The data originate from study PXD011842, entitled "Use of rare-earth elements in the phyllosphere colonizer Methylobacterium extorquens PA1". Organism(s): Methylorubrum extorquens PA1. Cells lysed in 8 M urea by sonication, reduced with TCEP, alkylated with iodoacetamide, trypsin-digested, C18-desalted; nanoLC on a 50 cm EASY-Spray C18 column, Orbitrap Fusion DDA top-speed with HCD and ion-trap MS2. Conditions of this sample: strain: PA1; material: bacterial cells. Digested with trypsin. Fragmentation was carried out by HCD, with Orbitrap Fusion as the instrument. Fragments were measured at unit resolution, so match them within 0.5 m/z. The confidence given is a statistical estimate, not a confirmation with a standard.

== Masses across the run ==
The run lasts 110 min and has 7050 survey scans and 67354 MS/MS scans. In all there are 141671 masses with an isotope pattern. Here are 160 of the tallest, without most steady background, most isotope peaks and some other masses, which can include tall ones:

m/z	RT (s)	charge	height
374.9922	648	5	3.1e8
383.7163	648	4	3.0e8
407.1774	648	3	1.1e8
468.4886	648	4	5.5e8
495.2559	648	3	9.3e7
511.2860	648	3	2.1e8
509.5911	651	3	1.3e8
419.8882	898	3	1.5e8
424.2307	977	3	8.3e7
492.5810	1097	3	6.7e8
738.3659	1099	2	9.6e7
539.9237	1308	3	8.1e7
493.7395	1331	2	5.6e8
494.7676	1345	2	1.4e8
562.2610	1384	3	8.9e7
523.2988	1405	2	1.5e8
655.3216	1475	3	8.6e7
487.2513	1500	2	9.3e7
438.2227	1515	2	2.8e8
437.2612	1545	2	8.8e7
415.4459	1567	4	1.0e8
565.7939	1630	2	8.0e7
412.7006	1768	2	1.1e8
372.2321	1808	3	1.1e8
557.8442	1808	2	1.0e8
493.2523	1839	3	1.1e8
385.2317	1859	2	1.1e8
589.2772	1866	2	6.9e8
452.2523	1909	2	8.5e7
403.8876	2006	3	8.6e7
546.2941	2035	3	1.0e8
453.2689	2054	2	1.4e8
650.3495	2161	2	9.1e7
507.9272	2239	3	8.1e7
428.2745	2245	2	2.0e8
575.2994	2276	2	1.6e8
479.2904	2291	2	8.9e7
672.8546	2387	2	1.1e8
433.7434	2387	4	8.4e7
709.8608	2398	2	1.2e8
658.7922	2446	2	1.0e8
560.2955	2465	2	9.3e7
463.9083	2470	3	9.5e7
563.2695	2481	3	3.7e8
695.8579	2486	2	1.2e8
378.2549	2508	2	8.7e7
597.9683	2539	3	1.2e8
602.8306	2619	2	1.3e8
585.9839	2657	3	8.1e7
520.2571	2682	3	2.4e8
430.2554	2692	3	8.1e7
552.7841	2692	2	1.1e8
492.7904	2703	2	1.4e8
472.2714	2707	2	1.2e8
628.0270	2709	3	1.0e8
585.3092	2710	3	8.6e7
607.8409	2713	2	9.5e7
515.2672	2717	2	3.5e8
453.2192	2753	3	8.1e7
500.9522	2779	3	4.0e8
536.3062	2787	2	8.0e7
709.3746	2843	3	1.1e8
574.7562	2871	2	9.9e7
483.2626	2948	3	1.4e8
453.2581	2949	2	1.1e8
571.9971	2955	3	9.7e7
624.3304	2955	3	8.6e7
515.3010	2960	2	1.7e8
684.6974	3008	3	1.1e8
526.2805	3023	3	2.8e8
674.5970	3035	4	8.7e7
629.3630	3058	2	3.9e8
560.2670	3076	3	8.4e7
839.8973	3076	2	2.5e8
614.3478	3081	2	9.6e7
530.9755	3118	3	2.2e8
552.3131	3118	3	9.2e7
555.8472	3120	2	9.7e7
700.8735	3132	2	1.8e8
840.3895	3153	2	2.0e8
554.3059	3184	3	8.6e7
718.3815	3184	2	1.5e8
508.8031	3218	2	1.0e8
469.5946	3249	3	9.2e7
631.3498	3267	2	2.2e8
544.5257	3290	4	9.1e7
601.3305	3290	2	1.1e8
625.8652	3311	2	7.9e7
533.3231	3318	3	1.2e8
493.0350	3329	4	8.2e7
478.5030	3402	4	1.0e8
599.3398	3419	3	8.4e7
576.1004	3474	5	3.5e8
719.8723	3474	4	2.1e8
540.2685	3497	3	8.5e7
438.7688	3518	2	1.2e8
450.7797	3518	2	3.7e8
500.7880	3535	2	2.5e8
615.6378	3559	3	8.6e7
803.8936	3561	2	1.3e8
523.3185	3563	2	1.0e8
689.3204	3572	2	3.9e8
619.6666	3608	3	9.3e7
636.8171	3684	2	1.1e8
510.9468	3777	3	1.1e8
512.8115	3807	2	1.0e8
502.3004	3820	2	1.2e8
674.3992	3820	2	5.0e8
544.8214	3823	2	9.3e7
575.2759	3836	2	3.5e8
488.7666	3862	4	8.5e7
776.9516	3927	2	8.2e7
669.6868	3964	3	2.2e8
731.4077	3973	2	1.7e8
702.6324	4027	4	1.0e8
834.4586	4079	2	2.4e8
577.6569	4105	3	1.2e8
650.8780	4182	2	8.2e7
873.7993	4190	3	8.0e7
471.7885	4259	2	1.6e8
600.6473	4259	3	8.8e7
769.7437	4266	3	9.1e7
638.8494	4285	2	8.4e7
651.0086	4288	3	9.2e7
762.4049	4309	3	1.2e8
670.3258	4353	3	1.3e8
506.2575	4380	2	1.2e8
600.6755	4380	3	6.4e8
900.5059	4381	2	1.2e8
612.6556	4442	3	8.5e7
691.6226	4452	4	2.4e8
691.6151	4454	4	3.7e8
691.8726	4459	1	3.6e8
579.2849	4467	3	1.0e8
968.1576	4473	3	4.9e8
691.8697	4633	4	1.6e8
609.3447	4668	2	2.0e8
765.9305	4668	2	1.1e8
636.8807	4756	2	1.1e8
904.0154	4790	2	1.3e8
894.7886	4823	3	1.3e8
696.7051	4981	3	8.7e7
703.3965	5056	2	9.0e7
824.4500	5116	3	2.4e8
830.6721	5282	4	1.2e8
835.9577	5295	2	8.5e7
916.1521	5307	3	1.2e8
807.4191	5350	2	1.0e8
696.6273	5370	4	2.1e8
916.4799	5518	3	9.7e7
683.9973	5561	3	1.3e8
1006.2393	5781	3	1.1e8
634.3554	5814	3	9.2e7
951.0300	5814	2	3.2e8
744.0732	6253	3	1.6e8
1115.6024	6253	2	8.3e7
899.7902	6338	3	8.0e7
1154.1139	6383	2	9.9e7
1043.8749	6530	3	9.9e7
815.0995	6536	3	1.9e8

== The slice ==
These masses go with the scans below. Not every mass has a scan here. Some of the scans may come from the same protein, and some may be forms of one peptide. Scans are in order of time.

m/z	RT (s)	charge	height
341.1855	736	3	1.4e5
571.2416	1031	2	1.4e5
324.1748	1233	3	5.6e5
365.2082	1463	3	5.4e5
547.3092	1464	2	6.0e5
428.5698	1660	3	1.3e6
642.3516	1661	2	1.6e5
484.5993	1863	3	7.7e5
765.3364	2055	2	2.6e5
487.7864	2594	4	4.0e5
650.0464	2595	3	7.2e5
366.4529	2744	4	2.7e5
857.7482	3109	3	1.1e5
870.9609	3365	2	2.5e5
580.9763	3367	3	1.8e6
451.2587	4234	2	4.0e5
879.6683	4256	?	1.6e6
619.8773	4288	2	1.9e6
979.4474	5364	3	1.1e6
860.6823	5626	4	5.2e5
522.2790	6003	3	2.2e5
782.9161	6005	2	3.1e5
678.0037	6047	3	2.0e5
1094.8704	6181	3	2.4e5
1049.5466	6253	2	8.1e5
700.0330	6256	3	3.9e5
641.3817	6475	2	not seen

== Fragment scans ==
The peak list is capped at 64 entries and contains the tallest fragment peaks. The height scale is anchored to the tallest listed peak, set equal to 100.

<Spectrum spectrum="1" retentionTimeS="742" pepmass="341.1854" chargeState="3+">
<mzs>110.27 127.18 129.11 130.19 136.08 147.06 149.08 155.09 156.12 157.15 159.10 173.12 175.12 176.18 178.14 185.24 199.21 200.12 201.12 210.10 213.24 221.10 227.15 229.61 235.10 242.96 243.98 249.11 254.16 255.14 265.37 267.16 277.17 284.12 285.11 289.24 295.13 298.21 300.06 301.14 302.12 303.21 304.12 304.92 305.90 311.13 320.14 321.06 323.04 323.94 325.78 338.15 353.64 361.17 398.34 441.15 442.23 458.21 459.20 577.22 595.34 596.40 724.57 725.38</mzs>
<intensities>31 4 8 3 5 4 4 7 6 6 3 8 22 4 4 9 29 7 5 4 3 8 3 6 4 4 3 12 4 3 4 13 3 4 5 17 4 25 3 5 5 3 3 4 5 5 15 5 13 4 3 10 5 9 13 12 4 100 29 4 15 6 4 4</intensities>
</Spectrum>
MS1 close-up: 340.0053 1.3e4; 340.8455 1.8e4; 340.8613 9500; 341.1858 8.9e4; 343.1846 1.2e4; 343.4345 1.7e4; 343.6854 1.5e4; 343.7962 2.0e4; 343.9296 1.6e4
Fragment annotation: 175.12 y1+ +R, 304.12 y2+ +E, 361.17 y3+ +G, 458.21 y4+ +P, 229.61 y4++, 595.34 y5+ +H, 398.34 y7++ +AE, 227.15 b2+ +LI, 157.15 y1-H2O+, 289.24 y5-H2O++, 199.21 a2+, 298.21 b3+ or y5++, 110.27 imm(H), 459.20 y4+ isotope, 596.40 y5+ isotope
Rank 1: LIAEHPGER 0.99

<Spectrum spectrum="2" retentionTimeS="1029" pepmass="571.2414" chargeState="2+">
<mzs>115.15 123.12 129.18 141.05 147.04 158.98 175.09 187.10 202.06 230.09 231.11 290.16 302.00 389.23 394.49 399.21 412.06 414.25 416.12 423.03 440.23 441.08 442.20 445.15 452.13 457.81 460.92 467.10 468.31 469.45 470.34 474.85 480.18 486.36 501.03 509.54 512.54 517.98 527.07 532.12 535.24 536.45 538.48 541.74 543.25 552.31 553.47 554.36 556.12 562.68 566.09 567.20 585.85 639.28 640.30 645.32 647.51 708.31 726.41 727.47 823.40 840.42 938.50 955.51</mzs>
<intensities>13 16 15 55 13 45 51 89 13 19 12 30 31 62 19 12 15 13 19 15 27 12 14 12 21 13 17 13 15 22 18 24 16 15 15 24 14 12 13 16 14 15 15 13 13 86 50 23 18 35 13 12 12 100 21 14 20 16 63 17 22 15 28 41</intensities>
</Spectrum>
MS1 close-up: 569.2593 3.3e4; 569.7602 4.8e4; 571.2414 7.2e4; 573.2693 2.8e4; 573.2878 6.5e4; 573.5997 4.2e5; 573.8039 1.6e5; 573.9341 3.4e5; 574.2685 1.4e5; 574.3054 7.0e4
Fragment annotation: 175.09 y1+ +R, 290.16 y2+ +D, 389.23 y3+ +V, 552.31 y4+ +Y, 639.28 y5+ +S, 726.41 y6+ +S, 840.42 y7+ +N, 955.51 y8+ +D, 187.10 b2+ +AD, 302.00 b3+ +D, 416.12 b4+ +N, 535.24 y4-NH3+, 708.31 y6-H2O+, 823.40 y7-NH3+, 399.21 b4-NH3+, 158.98 a2+, 562.68 prec-H2O++, 640.30 y5+ isotope, 727.47 y6+ isotope
Rank 1: ADDNSSYVDR 0.99

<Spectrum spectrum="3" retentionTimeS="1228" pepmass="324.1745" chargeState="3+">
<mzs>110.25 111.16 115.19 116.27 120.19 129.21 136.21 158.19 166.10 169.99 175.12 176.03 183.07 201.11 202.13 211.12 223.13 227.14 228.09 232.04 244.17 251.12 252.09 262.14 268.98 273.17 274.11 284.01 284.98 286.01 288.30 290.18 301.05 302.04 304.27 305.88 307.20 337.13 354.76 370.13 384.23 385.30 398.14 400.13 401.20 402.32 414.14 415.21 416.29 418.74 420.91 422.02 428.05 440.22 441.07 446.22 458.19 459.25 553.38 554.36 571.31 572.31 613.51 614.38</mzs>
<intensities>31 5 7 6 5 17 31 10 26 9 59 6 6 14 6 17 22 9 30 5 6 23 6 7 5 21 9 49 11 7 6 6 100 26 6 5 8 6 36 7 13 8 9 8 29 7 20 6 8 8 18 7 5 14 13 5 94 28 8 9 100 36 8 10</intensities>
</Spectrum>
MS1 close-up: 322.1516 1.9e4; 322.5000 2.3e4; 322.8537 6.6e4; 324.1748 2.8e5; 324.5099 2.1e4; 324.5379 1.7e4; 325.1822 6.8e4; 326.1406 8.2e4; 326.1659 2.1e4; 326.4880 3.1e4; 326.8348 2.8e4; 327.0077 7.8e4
Fragment annotation: 175.12 y1+ +R, 304.27 y2+ +E, 401.20 y3+ +P, 458.19 y4+ +G, 571.31 y5+ +L, 354.76 y6++ +H, 400.13 b3+ +VYH, 384.23 y3-NH3+, 110.25 imm(H), 136.21 imm(Y), 402.32 y3+ isotope, 459.25 y4+ isotope, 572.31 y5+ isotope
Rank 1: VYHLGPER 0.99

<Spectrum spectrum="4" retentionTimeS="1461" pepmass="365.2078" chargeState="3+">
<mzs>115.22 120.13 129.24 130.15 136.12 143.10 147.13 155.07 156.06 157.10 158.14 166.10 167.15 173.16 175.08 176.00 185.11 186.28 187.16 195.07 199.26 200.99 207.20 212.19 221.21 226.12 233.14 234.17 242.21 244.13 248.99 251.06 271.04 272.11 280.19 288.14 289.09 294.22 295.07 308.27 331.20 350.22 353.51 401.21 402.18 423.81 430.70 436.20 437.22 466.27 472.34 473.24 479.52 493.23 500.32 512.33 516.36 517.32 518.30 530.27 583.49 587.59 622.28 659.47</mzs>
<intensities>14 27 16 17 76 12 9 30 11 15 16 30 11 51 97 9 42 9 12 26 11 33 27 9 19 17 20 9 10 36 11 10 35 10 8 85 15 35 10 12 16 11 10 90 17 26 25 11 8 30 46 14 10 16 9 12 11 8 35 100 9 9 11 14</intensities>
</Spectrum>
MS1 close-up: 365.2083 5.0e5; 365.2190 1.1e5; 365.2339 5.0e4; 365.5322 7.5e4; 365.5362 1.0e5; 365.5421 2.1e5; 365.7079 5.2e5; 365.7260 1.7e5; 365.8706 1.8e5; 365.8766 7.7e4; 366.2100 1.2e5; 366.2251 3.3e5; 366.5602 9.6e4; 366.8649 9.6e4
Fragment annotation: 175.08 y1+ +R, 288.14 y2+ +I, 472.34 y4+ +AL, 195.07 b2+ +GH, 294.22 b3+ +V, 436.20 b5+ +AA, 493.23 b6+ +G, 622.28 b7+ +E, 157.10 y1-H2O+, 401.21 y3+ or y8++, 473.24 y4+ isotope
Rank 1: GHVAAGEALIR 0.99

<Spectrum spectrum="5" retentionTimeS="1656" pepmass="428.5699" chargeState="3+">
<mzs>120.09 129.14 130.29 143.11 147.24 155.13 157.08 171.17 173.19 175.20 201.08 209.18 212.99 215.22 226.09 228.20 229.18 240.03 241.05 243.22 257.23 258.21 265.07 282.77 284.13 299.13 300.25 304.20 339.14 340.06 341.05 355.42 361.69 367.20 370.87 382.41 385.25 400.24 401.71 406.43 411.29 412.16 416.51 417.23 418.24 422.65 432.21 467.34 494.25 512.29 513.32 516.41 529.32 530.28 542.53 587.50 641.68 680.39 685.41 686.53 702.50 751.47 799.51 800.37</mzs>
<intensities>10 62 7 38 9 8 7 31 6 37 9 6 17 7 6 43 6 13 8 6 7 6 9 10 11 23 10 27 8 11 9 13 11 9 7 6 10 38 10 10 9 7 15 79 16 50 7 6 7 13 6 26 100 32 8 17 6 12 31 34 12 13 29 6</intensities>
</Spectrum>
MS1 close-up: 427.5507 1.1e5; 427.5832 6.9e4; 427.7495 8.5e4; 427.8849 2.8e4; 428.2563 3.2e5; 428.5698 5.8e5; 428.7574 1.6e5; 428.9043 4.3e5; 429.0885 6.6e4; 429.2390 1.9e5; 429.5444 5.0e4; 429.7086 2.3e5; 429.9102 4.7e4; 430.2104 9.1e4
Fragment annotation: 175.20 y1+ +R, 304.20 y2+ +E, 417.23 y3+ +I, 209.18 y3++, 516.41 y4+ +V, 587.50 y5+ +A, 702.50 y6+ +D, 799.51 y7+ +P, 400.24 y7++, 243.22 b4++, 157.08 y1-H2O+, 467.34 b4-H2O+, 282.77 b5-H2O++, 751.47 b7-NH3+, 422.65 prec-H2O+++, 418.24 y3+ isotope, 800.37 y7+ isotope
Rank 1: QEVKPDAVIER 0.99

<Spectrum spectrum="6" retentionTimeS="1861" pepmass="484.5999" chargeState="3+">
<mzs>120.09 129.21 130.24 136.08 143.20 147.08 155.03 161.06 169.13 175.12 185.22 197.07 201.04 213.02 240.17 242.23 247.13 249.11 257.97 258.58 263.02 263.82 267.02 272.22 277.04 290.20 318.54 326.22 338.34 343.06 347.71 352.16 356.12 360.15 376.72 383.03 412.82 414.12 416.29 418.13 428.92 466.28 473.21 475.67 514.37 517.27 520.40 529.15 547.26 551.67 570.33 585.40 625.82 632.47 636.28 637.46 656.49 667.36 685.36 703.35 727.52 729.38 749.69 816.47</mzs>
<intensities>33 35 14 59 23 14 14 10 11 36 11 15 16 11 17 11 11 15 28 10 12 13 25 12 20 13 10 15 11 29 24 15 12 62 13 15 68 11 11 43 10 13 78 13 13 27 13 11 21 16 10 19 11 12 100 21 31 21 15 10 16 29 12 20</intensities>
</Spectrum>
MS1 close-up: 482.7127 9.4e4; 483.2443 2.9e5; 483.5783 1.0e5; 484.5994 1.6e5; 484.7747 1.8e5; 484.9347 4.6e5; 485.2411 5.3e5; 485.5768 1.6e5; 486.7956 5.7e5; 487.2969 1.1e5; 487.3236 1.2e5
Fragment annotation: 175.12 y1+ +R, 360.15 y3+ +AN, 473.21 y4+ +L, 636.28 y5+ +Y, 632.47 y11++, 418.13 b4+, 703.35 b7+ +PTS, 352.16 b7++, 816.47 b8+ +I, 161.06 a2+, 136.08 imm(Y), 637.46 y5+ isotope
Rank 1: TSKTPTSIYLANR 0.99

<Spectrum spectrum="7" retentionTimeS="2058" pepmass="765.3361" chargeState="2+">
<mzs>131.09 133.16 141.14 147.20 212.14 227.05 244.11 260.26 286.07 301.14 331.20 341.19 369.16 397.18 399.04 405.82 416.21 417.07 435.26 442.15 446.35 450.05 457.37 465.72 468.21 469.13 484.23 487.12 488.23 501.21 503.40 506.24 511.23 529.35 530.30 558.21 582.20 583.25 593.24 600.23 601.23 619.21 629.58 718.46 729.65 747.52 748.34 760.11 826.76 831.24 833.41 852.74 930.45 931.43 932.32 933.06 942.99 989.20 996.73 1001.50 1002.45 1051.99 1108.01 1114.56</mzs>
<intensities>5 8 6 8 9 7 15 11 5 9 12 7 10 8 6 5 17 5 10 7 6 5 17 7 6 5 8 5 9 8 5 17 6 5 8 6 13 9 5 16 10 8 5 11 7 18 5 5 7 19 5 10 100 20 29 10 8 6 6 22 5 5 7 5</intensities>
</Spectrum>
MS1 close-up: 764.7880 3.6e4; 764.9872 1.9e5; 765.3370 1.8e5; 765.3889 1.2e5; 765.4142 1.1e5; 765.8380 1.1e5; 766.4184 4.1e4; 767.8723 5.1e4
Fragment annotation: 457.37 y4+, 718.46 y6+ +C[Carbamidomethyl]T, 833.41 y7+ +D, 930.45 y8+ +P, 465.72 y8++, 1001.50 y9+ +A, 1114.56 y10+ +L, 244.11 b2+ +DQ, 301.14 b3+ +G, 416.21 b4+ +D, 529.35 b5+ +L, 600.23 b6+ +A, 227.05 b2-NH3+, 511.23 b5-H2O+, 582.20 b6-H2O+, 501.21 a5+ or y9++, 417.07 b4+ isotope, 931.43 y8+ isotope, 1002.45 y9+ isotope
Rank 1: DQGDLAPDC[Carbamidomethyl]TPGQR 0.99

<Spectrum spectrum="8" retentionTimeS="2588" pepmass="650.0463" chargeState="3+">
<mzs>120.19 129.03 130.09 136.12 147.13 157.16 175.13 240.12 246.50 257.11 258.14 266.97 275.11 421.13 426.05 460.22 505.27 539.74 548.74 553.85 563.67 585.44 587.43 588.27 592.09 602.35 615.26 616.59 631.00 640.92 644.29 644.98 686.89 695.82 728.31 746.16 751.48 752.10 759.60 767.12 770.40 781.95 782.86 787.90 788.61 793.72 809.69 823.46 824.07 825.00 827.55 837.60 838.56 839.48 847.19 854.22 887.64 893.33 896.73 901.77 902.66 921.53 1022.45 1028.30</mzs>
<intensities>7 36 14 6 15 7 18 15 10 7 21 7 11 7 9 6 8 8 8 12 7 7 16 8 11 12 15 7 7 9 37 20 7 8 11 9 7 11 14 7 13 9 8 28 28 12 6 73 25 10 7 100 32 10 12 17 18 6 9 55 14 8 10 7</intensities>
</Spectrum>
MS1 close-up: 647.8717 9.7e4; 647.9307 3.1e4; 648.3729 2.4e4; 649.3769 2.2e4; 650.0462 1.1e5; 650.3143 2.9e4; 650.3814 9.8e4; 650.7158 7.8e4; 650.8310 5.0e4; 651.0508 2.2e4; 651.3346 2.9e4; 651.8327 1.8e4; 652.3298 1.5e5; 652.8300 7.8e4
Fragment annotation: 147.13 y1+ +K, 275.11 y2+ +Q, 640.92 y11++, 847.19 y15++, 896.73 y16++ +V, 553.85 b10++, 602.35 b11++ +P, 759.60 b13++ +WQ, 787.90 b14++ +G, 837.60 b15++ +V, 901.77 b16++ +Q, 257.11 y2-H2O+, 258.14 y2-NH3+, 728.31 y6-NH3+, 887.64 y16-H2O++, 129.03 a1+ or y1-H2O+, 644.29 prec-H2O+++
Rank 1: RVILVSNAPRPWQGVQK 0.99

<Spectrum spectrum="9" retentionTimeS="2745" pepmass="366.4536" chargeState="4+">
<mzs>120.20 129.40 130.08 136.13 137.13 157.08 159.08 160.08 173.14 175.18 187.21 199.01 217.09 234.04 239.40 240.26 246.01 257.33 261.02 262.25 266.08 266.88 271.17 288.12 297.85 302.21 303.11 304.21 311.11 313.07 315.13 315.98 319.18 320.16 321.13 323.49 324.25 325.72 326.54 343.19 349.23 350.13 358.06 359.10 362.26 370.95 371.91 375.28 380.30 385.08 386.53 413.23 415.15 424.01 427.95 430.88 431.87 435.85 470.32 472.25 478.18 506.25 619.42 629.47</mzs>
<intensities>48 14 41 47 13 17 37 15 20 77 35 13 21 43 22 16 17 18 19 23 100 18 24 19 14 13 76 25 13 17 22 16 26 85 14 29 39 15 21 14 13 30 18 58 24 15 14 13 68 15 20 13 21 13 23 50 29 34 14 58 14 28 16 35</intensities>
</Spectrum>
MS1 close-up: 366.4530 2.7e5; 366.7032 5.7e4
Fragment annotation: 175.18 y1+ +R, 380.30 y6++, 430.88 y7++ +T, 320.16 b2+ +YR, 506.25 b3+ +W, 478.18 a3+, 302.21 b2-H2O+ or b4++, 136.13 imm(Y), 159.08 imm(W)
Rank 1: YRWPTIDVTRR 0.99

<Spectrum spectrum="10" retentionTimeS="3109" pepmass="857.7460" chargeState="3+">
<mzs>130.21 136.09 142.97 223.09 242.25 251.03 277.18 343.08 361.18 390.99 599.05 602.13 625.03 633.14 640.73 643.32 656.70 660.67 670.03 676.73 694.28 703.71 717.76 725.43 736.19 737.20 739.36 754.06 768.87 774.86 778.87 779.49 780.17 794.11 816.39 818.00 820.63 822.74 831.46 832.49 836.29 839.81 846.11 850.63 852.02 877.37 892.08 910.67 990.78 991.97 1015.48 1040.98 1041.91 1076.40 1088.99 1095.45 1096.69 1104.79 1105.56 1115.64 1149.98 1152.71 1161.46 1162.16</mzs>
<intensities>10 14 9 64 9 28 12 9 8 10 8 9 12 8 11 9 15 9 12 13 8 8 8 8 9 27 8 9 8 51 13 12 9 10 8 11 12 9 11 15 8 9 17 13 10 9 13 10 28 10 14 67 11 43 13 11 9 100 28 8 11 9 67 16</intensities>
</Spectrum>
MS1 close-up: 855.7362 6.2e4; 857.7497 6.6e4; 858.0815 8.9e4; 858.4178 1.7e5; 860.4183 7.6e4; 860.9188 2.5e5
Fragment annotation: 1015.48 y8+, 676.73 y11++ +AQH, 831.46 y14++ +RPG, 1040.98 y18++, 694.28 y18+++, 1076.40 y19++ +A, 1104.79 y20++ +G, 1161.46 y21++ +L, 774.86 y21+++, 251.03 b2+ +SY, 778.87 b15++, 277.18 y2-NH3+, 633.14 b18-H2O+++, 223.09 a2+, 1152.71 y9+ or y21-NH3++, 852.02 prec-H2O+++, 136.09 imm(Y)
Rank 1: SYLGATSTERPGAQHMLNAEYFK 0.90

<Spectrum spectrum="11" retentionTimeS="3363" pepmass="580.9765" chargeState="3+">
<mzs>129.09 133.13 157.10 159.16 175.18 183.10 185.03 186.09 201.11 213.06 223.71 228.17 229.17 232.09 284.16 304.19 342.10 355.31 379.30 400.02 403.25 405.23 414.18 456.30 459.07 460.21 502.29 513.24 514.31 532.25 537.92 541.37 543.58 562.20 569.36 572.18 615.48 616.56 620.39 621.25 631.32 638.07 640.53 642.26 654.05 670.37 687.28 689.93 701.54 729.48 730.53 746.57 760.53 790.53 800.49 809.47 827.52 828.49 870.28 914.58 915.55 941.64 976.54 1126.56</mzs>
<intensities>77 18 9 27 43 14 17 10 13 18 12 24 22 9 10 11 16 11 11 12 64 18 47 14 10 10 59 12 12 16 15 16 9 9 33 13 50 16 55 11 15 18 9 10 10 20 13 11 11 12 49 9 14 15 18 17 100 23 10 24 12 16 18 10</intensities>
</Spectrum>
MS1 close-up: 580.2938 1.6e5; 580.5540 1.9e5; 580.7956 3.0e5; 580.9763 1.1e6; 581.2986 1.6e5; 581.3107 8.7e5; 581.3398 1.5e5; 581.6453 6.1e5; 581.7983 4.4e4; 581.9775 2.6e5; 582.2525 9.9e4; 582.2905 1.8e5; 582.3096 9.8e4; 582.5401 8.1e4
Fragment annotation: 175.18 y1+ +R, 304.19 y2+ +E, 403.25 y3+ +V, 502.29 y4+ +V, 615.48 y5+ +L, 730.53 y6+ +D, 827.52 y7+ +P, 414.18 y7++, 941.64 y8+ +N, 228.17 b2+ +KV, 456.30 b4+ +PM, 569.36 b5+ +I, 729.48 b6+ +C[Carbamidomethyl], 800.49 b7+ +A, 914.58 b8+ +N, 1126.56 b10+ +PD, 620.39 b11++ +L, 541.37 a5+, 616.56 y5+ isotope, 828.49 y7+ isotope, 915.55 b8+ isotope
Rank 1: KVPMIC[Carbamidomethyl]ANPDLVVER 0.99

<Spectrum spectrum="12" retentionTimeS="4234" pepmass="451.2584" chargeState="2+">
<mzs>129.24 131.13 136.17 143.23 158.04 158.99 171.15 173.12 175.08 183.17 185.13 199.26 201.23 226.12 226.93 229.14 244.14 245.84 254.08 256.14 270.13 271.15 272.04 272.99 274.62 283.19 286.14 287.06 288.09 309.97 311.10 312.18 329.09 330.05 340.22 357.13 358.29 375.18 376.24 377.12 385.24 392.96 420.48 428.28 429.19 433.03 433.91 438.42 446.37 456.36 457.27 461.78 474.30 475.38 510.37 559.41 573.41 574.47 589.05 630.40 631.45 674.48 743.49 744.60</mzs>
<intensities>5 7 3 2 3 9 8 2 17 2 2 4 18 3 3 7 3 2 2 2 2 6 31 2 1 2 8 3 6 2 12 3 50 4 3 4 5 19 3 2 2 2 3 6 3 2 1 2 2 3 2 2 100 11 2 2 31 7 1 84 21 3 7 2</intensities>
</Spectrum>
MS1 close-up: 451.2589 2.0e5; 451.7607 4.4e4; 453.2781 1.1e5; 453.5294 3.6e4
Fragment annotation: 175.08 y1+ +R, 288.09 y2+ +I, 474.30 y4+ +DA, 573.41 y5+ +V, 630.40 y6+ +G, 201.23 b2+ +TV, 272.04 b3+ +A, 329.09 b4+ +G, 428.28 b5+ +V, 158.04 y1-NH3+, 271.15 y2-NH3+, 456.36 y4-H2O+, 254.08 b3-H2O+, 311.10 b4-H2O+, 244.14 a3+, 475.38 y4+ isotope, 574.47 y5+ isotope, 631.45 y6+ isotope
Rank 1: TVAGVDAIR 0.50 / TVAVGDAIR 0.25
The peaks leave doubt about the order of one residue pair.

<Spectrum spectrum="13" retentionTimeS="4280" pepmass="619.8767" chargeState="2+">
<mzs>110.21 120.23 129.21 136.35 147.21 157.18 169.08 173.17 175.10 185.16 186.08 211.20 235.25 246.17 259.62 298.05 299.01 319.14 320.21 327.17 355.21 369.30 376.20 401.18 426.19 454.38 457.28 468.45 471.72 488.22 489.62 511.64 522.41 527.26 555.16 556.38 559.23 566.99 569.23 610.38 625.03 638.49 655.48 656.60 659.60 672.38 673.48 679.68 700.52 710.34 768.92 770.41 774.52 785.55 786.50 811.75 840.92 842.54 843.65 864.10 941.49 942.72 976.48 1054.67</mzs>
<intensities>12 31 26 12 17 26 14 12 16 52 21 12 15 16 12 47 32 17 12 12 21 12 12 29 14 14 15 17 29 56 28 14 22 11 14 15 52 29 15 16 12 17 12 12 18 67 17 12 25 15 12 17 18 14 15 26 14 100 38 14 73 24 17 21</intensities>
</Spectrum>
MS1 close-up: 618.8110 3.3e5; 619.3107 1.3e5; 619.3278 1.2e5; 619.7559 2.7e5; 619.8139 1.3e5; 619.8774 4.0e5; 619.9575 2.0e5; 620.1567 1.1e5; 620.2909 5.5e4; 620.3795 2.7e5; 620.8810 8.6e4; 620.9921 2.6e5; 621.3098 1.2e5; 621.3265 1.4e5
Fragment annotation: 175.10 y1+ +R, 401.18 y3+ +PE, 488.22 y4+ +S, 559.23 y5+ +A, 672.38 y6+ +I, 785.55 y7+ +L, 842.54 y8+ +G, 941.49 y9+ +V, 1054.67 y10+ +I, 185.16 b2+ +AL, 298.05 b3+ +I, 454.38 b5+ +VG, 369.30 a4+, 426.19 a5+, 157.18 a2+ or y1-H2O+, 673.48 y6+ isotope, 843.65 y8+ isotope
Rank 1: ALIVGLIASPER 0.99

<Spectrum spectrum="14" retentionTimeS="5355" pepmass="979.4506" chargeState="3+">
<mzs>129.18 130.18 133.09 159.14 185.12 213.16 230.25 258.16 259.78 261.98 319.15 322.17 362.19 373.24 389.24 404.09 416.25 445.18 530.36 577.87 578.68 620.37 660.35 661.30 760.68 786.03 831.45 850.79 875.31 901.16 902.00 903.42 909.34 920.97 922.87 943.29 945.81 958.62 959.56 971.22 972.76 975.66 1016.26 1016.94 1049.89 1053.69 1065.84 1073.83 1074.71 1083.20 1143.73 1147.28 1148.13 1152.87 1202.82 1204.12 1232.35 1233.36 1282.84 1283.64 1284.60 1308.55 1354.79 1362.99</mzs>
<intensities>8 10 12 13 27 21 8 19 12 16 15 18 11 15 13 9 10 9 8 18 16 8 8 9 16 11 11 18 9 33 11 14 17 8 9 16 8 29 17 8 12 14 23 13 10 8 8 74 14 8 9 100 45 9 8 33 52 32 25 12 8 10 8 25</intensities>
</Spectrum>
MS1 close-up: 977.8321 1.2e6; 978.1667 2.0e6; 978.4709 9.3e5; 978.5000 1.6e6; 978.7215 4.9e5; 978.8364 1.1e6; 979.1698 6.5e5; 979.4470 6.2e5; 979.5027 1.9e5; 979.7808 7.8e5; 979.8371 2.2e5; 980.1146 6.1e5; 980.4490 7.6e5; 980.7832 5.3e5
Fragment annotation: 322.17 y2+ +FR, 577.87 y9++, 786.03 y13++, 850.79 y14++ +E, 901.16 y15++ +T, 958.62 y16++ +D, 1016.26 y17++ +D, 1073.83 y18++ +D, 1147.28 y19++ +F, 1232.35 y21++ +GL, 1282.84 y22++ +T, 1362.99 y23++ +C[Carbamidomethyl], 213.16 b2+ +IV, 373.24 b3+ +C[Carbamidomethyl], 1308.55 b23++, 185.12 a2+
Rank 1: IVC[Carbamidomethyl]TGLFDDDTETAEDYREALAEFR 0.99

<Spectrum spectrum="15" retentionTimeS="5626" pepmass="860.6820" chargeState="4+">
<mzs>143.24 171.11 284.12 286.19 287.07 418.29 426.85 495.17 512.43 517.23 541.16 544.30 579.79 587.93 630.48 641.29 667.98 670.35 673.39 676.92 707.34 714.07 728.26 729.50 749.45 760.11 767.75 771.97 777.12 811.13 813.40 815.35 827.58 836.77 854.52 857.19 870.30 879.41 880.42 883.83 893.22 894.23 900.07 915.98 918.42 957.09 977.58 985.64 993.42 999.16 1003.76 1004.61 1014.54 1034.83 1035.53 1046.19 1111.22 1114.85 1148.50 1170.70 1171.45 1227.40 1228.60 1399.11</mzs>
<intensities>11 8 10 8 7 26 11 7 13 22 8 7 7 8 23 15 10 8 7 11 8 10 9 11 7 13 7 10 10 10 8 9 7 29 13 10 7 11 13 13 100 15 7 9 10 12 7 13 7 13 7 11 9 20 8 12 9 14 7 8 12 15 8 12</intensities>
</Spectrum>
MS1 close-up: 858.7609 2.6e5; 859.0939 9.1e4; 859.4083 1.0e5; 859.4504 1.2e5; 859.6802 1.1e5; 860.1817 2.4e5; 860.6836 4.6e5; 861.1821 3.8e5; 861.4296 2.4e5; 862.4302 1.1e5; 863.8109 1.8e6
Fragment annotation: 418.29 y4+, 517.23 y5+ +V, 630.48 y6+ +L, 729.50 y7+ +V, 1014.54 y10+ +ADV, 836.77 b15++, 893.22 b16++ +L, 1034.83 b19++ +PAD, 1148.50 b21++ +LD, 673.39 a6+
Rank 1: RIDAMNFTLAHDDGNLPADLDEADVVLVGVSR picked at isotope +1 0.85

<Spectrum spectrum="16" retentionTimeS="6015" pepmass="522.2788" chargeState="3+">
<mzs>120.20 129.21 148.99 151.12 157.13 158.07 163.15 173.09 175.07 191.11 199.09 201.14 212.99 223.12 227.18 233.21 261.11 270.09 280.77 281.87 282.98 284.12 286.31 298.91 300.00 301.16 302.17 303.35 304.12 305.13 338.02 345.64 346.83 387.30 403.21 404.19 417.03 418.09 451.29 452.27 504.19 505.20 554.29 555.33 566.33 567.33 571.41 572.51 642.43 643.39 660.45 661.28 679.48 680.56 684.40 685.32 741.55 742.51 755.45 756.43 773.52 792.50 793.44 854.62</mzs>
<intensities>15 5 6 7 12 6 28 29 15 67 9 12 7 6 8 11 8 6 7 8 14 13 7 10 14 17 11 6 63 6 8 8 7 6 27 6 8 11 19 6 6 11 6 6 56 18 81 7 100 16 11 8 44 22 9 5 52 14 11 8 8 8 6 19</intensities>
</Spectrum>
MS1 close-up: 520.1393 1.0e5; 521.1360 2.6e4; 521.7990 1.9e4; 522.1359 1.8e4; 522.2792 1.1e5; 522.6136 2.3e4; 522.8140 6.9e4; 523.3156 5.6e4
Fragment annotation: 175.07 y1+ +R, 451.29 y3+ +LY, 566.33 y4+ +D, 679.48 y5+ +L, 792.50 y6+ +I, 201.14 b2+ +SI, 773.52 b8+, 387.30 b8++, 157.13 y1-H2O+, 173.09 a2+, 452.27 y3+ isotope, 567.33 y4+ isotope, 680.56 y5+ isotope
Rank 1: SIEETAAAILDLYR 0.99

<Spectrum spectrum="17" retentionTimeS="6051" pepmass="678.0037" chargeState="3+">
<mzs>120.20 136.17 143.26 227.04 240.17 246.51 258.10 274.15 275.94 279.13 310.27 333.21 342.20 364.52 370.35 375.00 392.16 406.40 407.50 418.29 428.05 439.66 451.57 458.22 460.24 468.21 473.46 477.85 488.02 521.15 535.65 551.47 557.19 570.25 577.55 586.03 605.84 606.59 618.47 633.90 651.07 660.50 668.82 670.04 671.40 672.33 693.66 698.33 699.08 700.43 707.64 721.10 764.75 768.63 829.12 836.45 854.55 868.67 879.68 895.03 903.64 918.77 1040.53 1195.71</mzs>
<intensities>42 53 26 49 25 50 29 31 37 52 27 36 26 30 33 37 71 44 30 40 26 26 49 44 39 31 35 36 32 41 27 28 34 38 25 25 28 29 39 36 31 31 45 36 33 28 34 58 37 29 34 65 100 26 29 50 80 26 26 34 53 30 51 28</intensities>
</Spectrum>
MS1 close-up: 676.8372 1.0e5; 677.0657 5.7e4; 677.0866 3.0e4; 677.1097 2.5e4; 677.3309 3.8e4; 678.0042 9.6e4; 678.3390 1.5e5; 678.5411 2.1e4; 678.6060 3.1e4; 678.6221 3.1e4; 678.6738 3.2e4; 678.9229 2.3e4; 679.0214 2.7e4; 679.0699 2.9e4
Fragment annotation: 333.21 y3+ +GTR, 698.33 y6+ +LHD, 854.55 y8+ +GV, 428.05 y8++, 1040.53 y9+ +W, 521.15 y9++, 570.25 y10++ +V, 707.64 y12++ +C[Carbamidomethyl]D, 764.75 y13++ +L, 279.13 b2+ +YD, 392.16 b3+ +L, 618.47 b10++, 258.10 y2-H2O+, 868.67 y15-H2O++, 136.17 imm(Y)
Rank 1: YDLILC[Carbamidomethyl]DVWGVLHDGTR 0.99

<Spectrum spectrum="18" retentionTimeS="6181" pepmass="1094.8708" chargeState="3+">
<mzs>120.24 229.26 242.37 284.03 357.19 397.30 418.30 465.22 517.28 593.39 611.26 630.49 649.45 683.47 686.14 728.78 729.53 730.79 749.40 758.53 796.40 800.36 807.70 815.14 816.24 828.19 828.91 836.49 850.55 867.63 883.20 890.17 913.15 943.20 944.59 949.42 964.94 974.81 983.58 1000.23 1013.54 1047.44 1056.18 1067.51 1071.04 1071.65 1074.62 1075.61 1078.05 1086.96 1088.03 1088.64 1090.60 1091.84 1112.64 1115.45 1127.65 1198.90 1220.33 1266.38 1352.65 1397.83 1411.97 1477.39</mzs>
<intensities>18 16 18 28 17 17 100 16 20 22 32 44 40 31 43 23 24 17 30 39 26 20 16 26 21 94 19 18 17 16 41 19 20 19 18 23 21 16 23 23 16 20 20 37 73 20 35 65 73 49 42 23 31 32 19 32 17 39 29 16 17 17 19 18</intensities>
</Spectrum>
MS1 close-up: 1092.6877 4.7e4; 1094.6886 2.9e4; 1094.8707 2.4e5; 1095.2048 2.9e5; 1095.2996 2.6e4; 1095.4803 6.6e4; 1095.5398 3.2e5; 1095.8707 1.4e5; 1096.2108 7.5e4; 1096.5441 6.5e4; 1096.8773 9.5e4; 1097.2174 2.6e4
Fragment annotation: 418.30 y4+, 517.28 y5+ +V, 630.49 y6+ +L, 729.53 y7+ +V, 828.19 y16++, 229.26 b2+ +ID, 758.53 b14++, 815.14 b15++ +L, 890.17 b17-H2O++, 120.24 imm(F)
Rank 1: IDAMNFTLAHDDGNLPADLDEADVVLVGVSR 0.90

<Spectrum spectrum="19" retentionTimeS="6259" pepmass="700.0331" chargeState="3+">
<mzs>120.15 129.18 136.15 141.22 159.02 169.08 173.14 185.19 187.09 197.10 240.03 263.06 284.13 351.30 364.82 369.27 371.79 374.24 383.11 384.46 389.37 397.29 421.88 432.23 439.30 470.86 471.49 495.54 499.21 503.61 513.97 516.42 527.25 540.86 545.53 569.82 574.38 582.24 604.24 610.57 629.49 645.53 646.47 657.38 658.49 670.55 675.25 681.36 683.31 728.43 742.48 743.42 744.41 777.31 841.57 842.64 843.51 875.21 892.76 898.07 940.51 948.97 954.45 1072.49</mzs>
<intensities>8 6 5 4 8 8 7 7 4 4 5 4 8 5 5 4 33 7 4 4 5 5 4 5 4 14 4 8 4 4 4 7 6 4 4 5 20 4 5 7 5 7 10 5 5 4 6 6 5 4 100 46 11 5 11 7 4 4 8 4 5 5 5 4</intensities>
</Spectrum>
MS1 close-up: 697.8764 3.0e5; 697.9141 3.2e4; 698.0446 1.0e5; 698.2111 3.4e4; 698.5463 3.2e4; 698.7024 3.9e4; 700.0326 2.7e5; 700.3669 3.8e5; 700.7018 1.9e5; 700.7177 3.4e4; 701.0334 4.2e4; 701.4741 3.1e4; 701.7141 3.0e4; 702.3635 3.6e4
Fragment annotation: 374.24 y3+ +AQR, 574.38 y5+ +AE, 742.48 y7+ +PA, 371.79 y7++, 841.57 y8+ +V, 187.09 b2+ +DA, 284.13 b3+ +P, 169.08 b2-H2O+, 120.15 imm(F), 743.42 y7+ isotope, 842.64 y8+ isotope
Rank 1: DAPVFDGLDLTLVPAAEAQR 0.99

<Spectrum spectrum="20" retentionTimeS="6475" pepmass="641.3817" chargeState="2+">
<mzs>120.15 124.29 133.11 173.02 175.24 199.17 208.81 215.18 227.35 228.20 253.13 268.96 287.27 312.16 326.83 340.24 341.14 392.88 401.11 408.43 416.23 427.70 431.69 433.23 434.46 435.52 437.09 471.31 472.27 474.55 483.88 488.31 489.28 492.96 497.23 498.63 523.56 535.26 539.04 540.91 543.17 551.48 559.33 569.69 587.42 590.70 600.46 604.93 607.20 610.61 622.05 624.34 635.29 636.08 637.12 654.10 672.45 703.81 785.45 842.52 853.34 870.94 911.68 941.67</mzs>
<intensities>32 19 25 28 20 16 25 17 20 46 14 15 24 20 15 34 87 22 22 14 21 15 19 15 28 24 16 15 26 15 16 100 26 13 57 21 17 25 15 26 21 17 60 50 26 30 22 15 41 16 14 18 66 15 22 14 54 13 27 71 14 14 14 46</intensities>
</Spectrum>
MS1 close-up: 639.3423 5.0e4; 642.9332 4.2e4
Against scan 13, the neutral mass is about 43.01 Da heavier. Shared peaks include scan 13's y1+, y3+, y4+, y5+, y6+, y7+, y8+ and y9+. Moved by the same mass: that scan's b2+ to 228.20, b3+ to 341.14, b5+ to 497.23.
Fragment annotation: 175.24 y1+ +R, 401.11 y3+ +PE, 488.31 y4+ +S, 559.33 y5+ +A, 672.45 y6+ +I, 785.45 y7+ +L, 842.52 y8+ +G, 941.67 y9+ +V, 228.20 b2+ +[Carbamyl]-AL, 341.14 b3+ +I, 497.23 b5+ +VG, 471.31 y4-NH3+ or y9++, 489.28 y4+ isotope
Rank 1: [Carbamyl]-ALIVGLIASPER 0.90

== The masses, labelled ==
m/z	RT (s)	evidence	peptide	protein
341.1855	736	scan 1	LIAEHPGER	TIGR01459 family HAD-type hydrolase (A0AAX3WJP2)
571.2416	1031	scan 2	ADDNSSYVDR	Putative pyruvate, phosphate dikinase regulatory protein (A0A1S1P4X5)
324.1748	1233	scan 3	VYHLGPER	TIGR01459 family HAD-type hydrolase (A0AAX3WJP2)
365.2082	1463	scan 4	GHVAAGEALIR	TIGR01459 family HAD-type hydrolase (A0AAX3WJP2)
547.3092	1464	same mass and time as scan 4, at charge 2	GHVAAGEALIR	TIGR01459 family HAD-type hydrolase (A0AAX3WJP2)
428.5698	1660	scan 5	QEVKPDAVIER	TIGR01459 family HAD-type hydrolase (A0AAX3WJP2)
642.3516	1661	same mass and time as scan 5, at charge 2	QEVKPDAVIER	TIGR01459 family HAD-type hydrolase (A0AAX3WJP2)
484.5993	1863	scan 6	TSKTPTSIYLANR	Putative pyruvate, phosphate dikinase regulatory protein (A0A1S1P4X5)
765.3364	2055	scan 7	DQGDLAPDC[Carbamidomethyl]TPGQR	rocF
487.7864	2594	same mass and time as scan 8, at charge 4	RVILVSNAPRPWQGVQK	TIGR01459 family HAD-type hydrolase (A0AAX3WJP2)
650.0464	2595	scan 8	RVILVSNAPRPWQGVQK	TIGR01459 family HAD-type hydrolase (A0AAX3WJP2)
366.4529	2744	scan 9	YRWPTIDVTRR	Putative pyruvate, phosphate dikinase regulatory protein (A0A1S1P4X5)
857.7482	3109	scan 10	SYLGATSTERPGAQHMLNAEYFK	Putative pyruvate, phosphate dikinase regulatory protein (A0A1S1P4X5)
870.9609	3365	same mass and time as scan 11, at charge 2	KVPMIC[Carbamidomethyl]ANPDLVVER	TIGR01459 family HAD-type hydrolase (A0AAX3WJP2)
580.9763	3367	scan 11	KVPMIC[Carbamidomethyl]ANPDLVVER	TIGR01459 family HAD-type hydrolase (A0AAX3WJP2)
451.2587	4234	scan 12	TVAGVDAIR (uncertain)	-
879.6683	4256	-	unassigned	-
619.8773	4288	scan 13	ALIVGLIASPER	Putative pyruvate, phosphate dikinase regulatory protein (A0A1S1P4X5)
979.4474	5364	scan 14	IVC[Carbamidomethyl]TGLFDDDTETAEDYREALAEFR	a variant or close relative of TIGR01459 family HAD-type hydrolase (A0AAX3WJP2)
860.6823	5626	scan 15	RIDAMNFTLAHDDGNLPADLDEADVVLVGVSR picked at isotope +1	Putative pyruvate, phosphate dikinase regulatory protein (A0A1S1P4X5)
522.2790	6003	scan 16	SIEETAAAILDLYR	Putative pyruvate, phosphate dikinase regulatory protein (A0A1S1P4X5)
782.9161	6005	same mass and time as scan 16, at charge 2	SIEETAAAILDLYR	Putative pyruvate, phosphate dikinase regulatory protein (A0A1S1P4X5)
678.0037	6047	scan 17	YDLILC[Carbamidomethyl]DVWGVLHDGTR	TIGR01459 family HAD-type hydrolase (A0AAX3WJP2)
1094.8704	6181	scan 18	IDAMNFTLAHDDGNLPADLDEADVVLVGVSR	Putative pyruvate, phosphate dikinase regulatory protein (A0A1S1P4X5)
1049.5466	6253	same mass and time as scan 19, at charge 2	DAPVFDGLDLTLVPAAEAQR	TIGR01459 family HAD-type hydrolase (A0AAX3WJP2)
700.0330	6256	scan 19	DAPVFDGLDLTLVPAAEAQR	TIGR01459 family HAD-type hydrolase (A0AAX3WJP2)
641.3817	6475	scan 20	[Carbamyl]-ALIVGLIASPER	Putative pyruvate, phosphate dikinase regulatory protein (A0A1S1P4X5)

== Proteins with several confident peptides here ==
- Scans 1, 3, 4, 5, 8, 11, 14, 17 and 19: 9 peptides of TIGR01459 family HAD-type hydrolase (KEC54_08670, A0AAX3WJP2, Methylorubrum extorquens) or of its close relatives.
- Scans 2, 6, 9, 10, 13, 15, 16, 18 and 20: 8 peptides of Putative pyruvate, phosphate dikinase regulatory protein (BK022_14095, A0A1S1P4X5, Methylorubrum extorquens). These scans cover residues 100-167, 192-203, 217-226 and 243-267 of its 276 residues.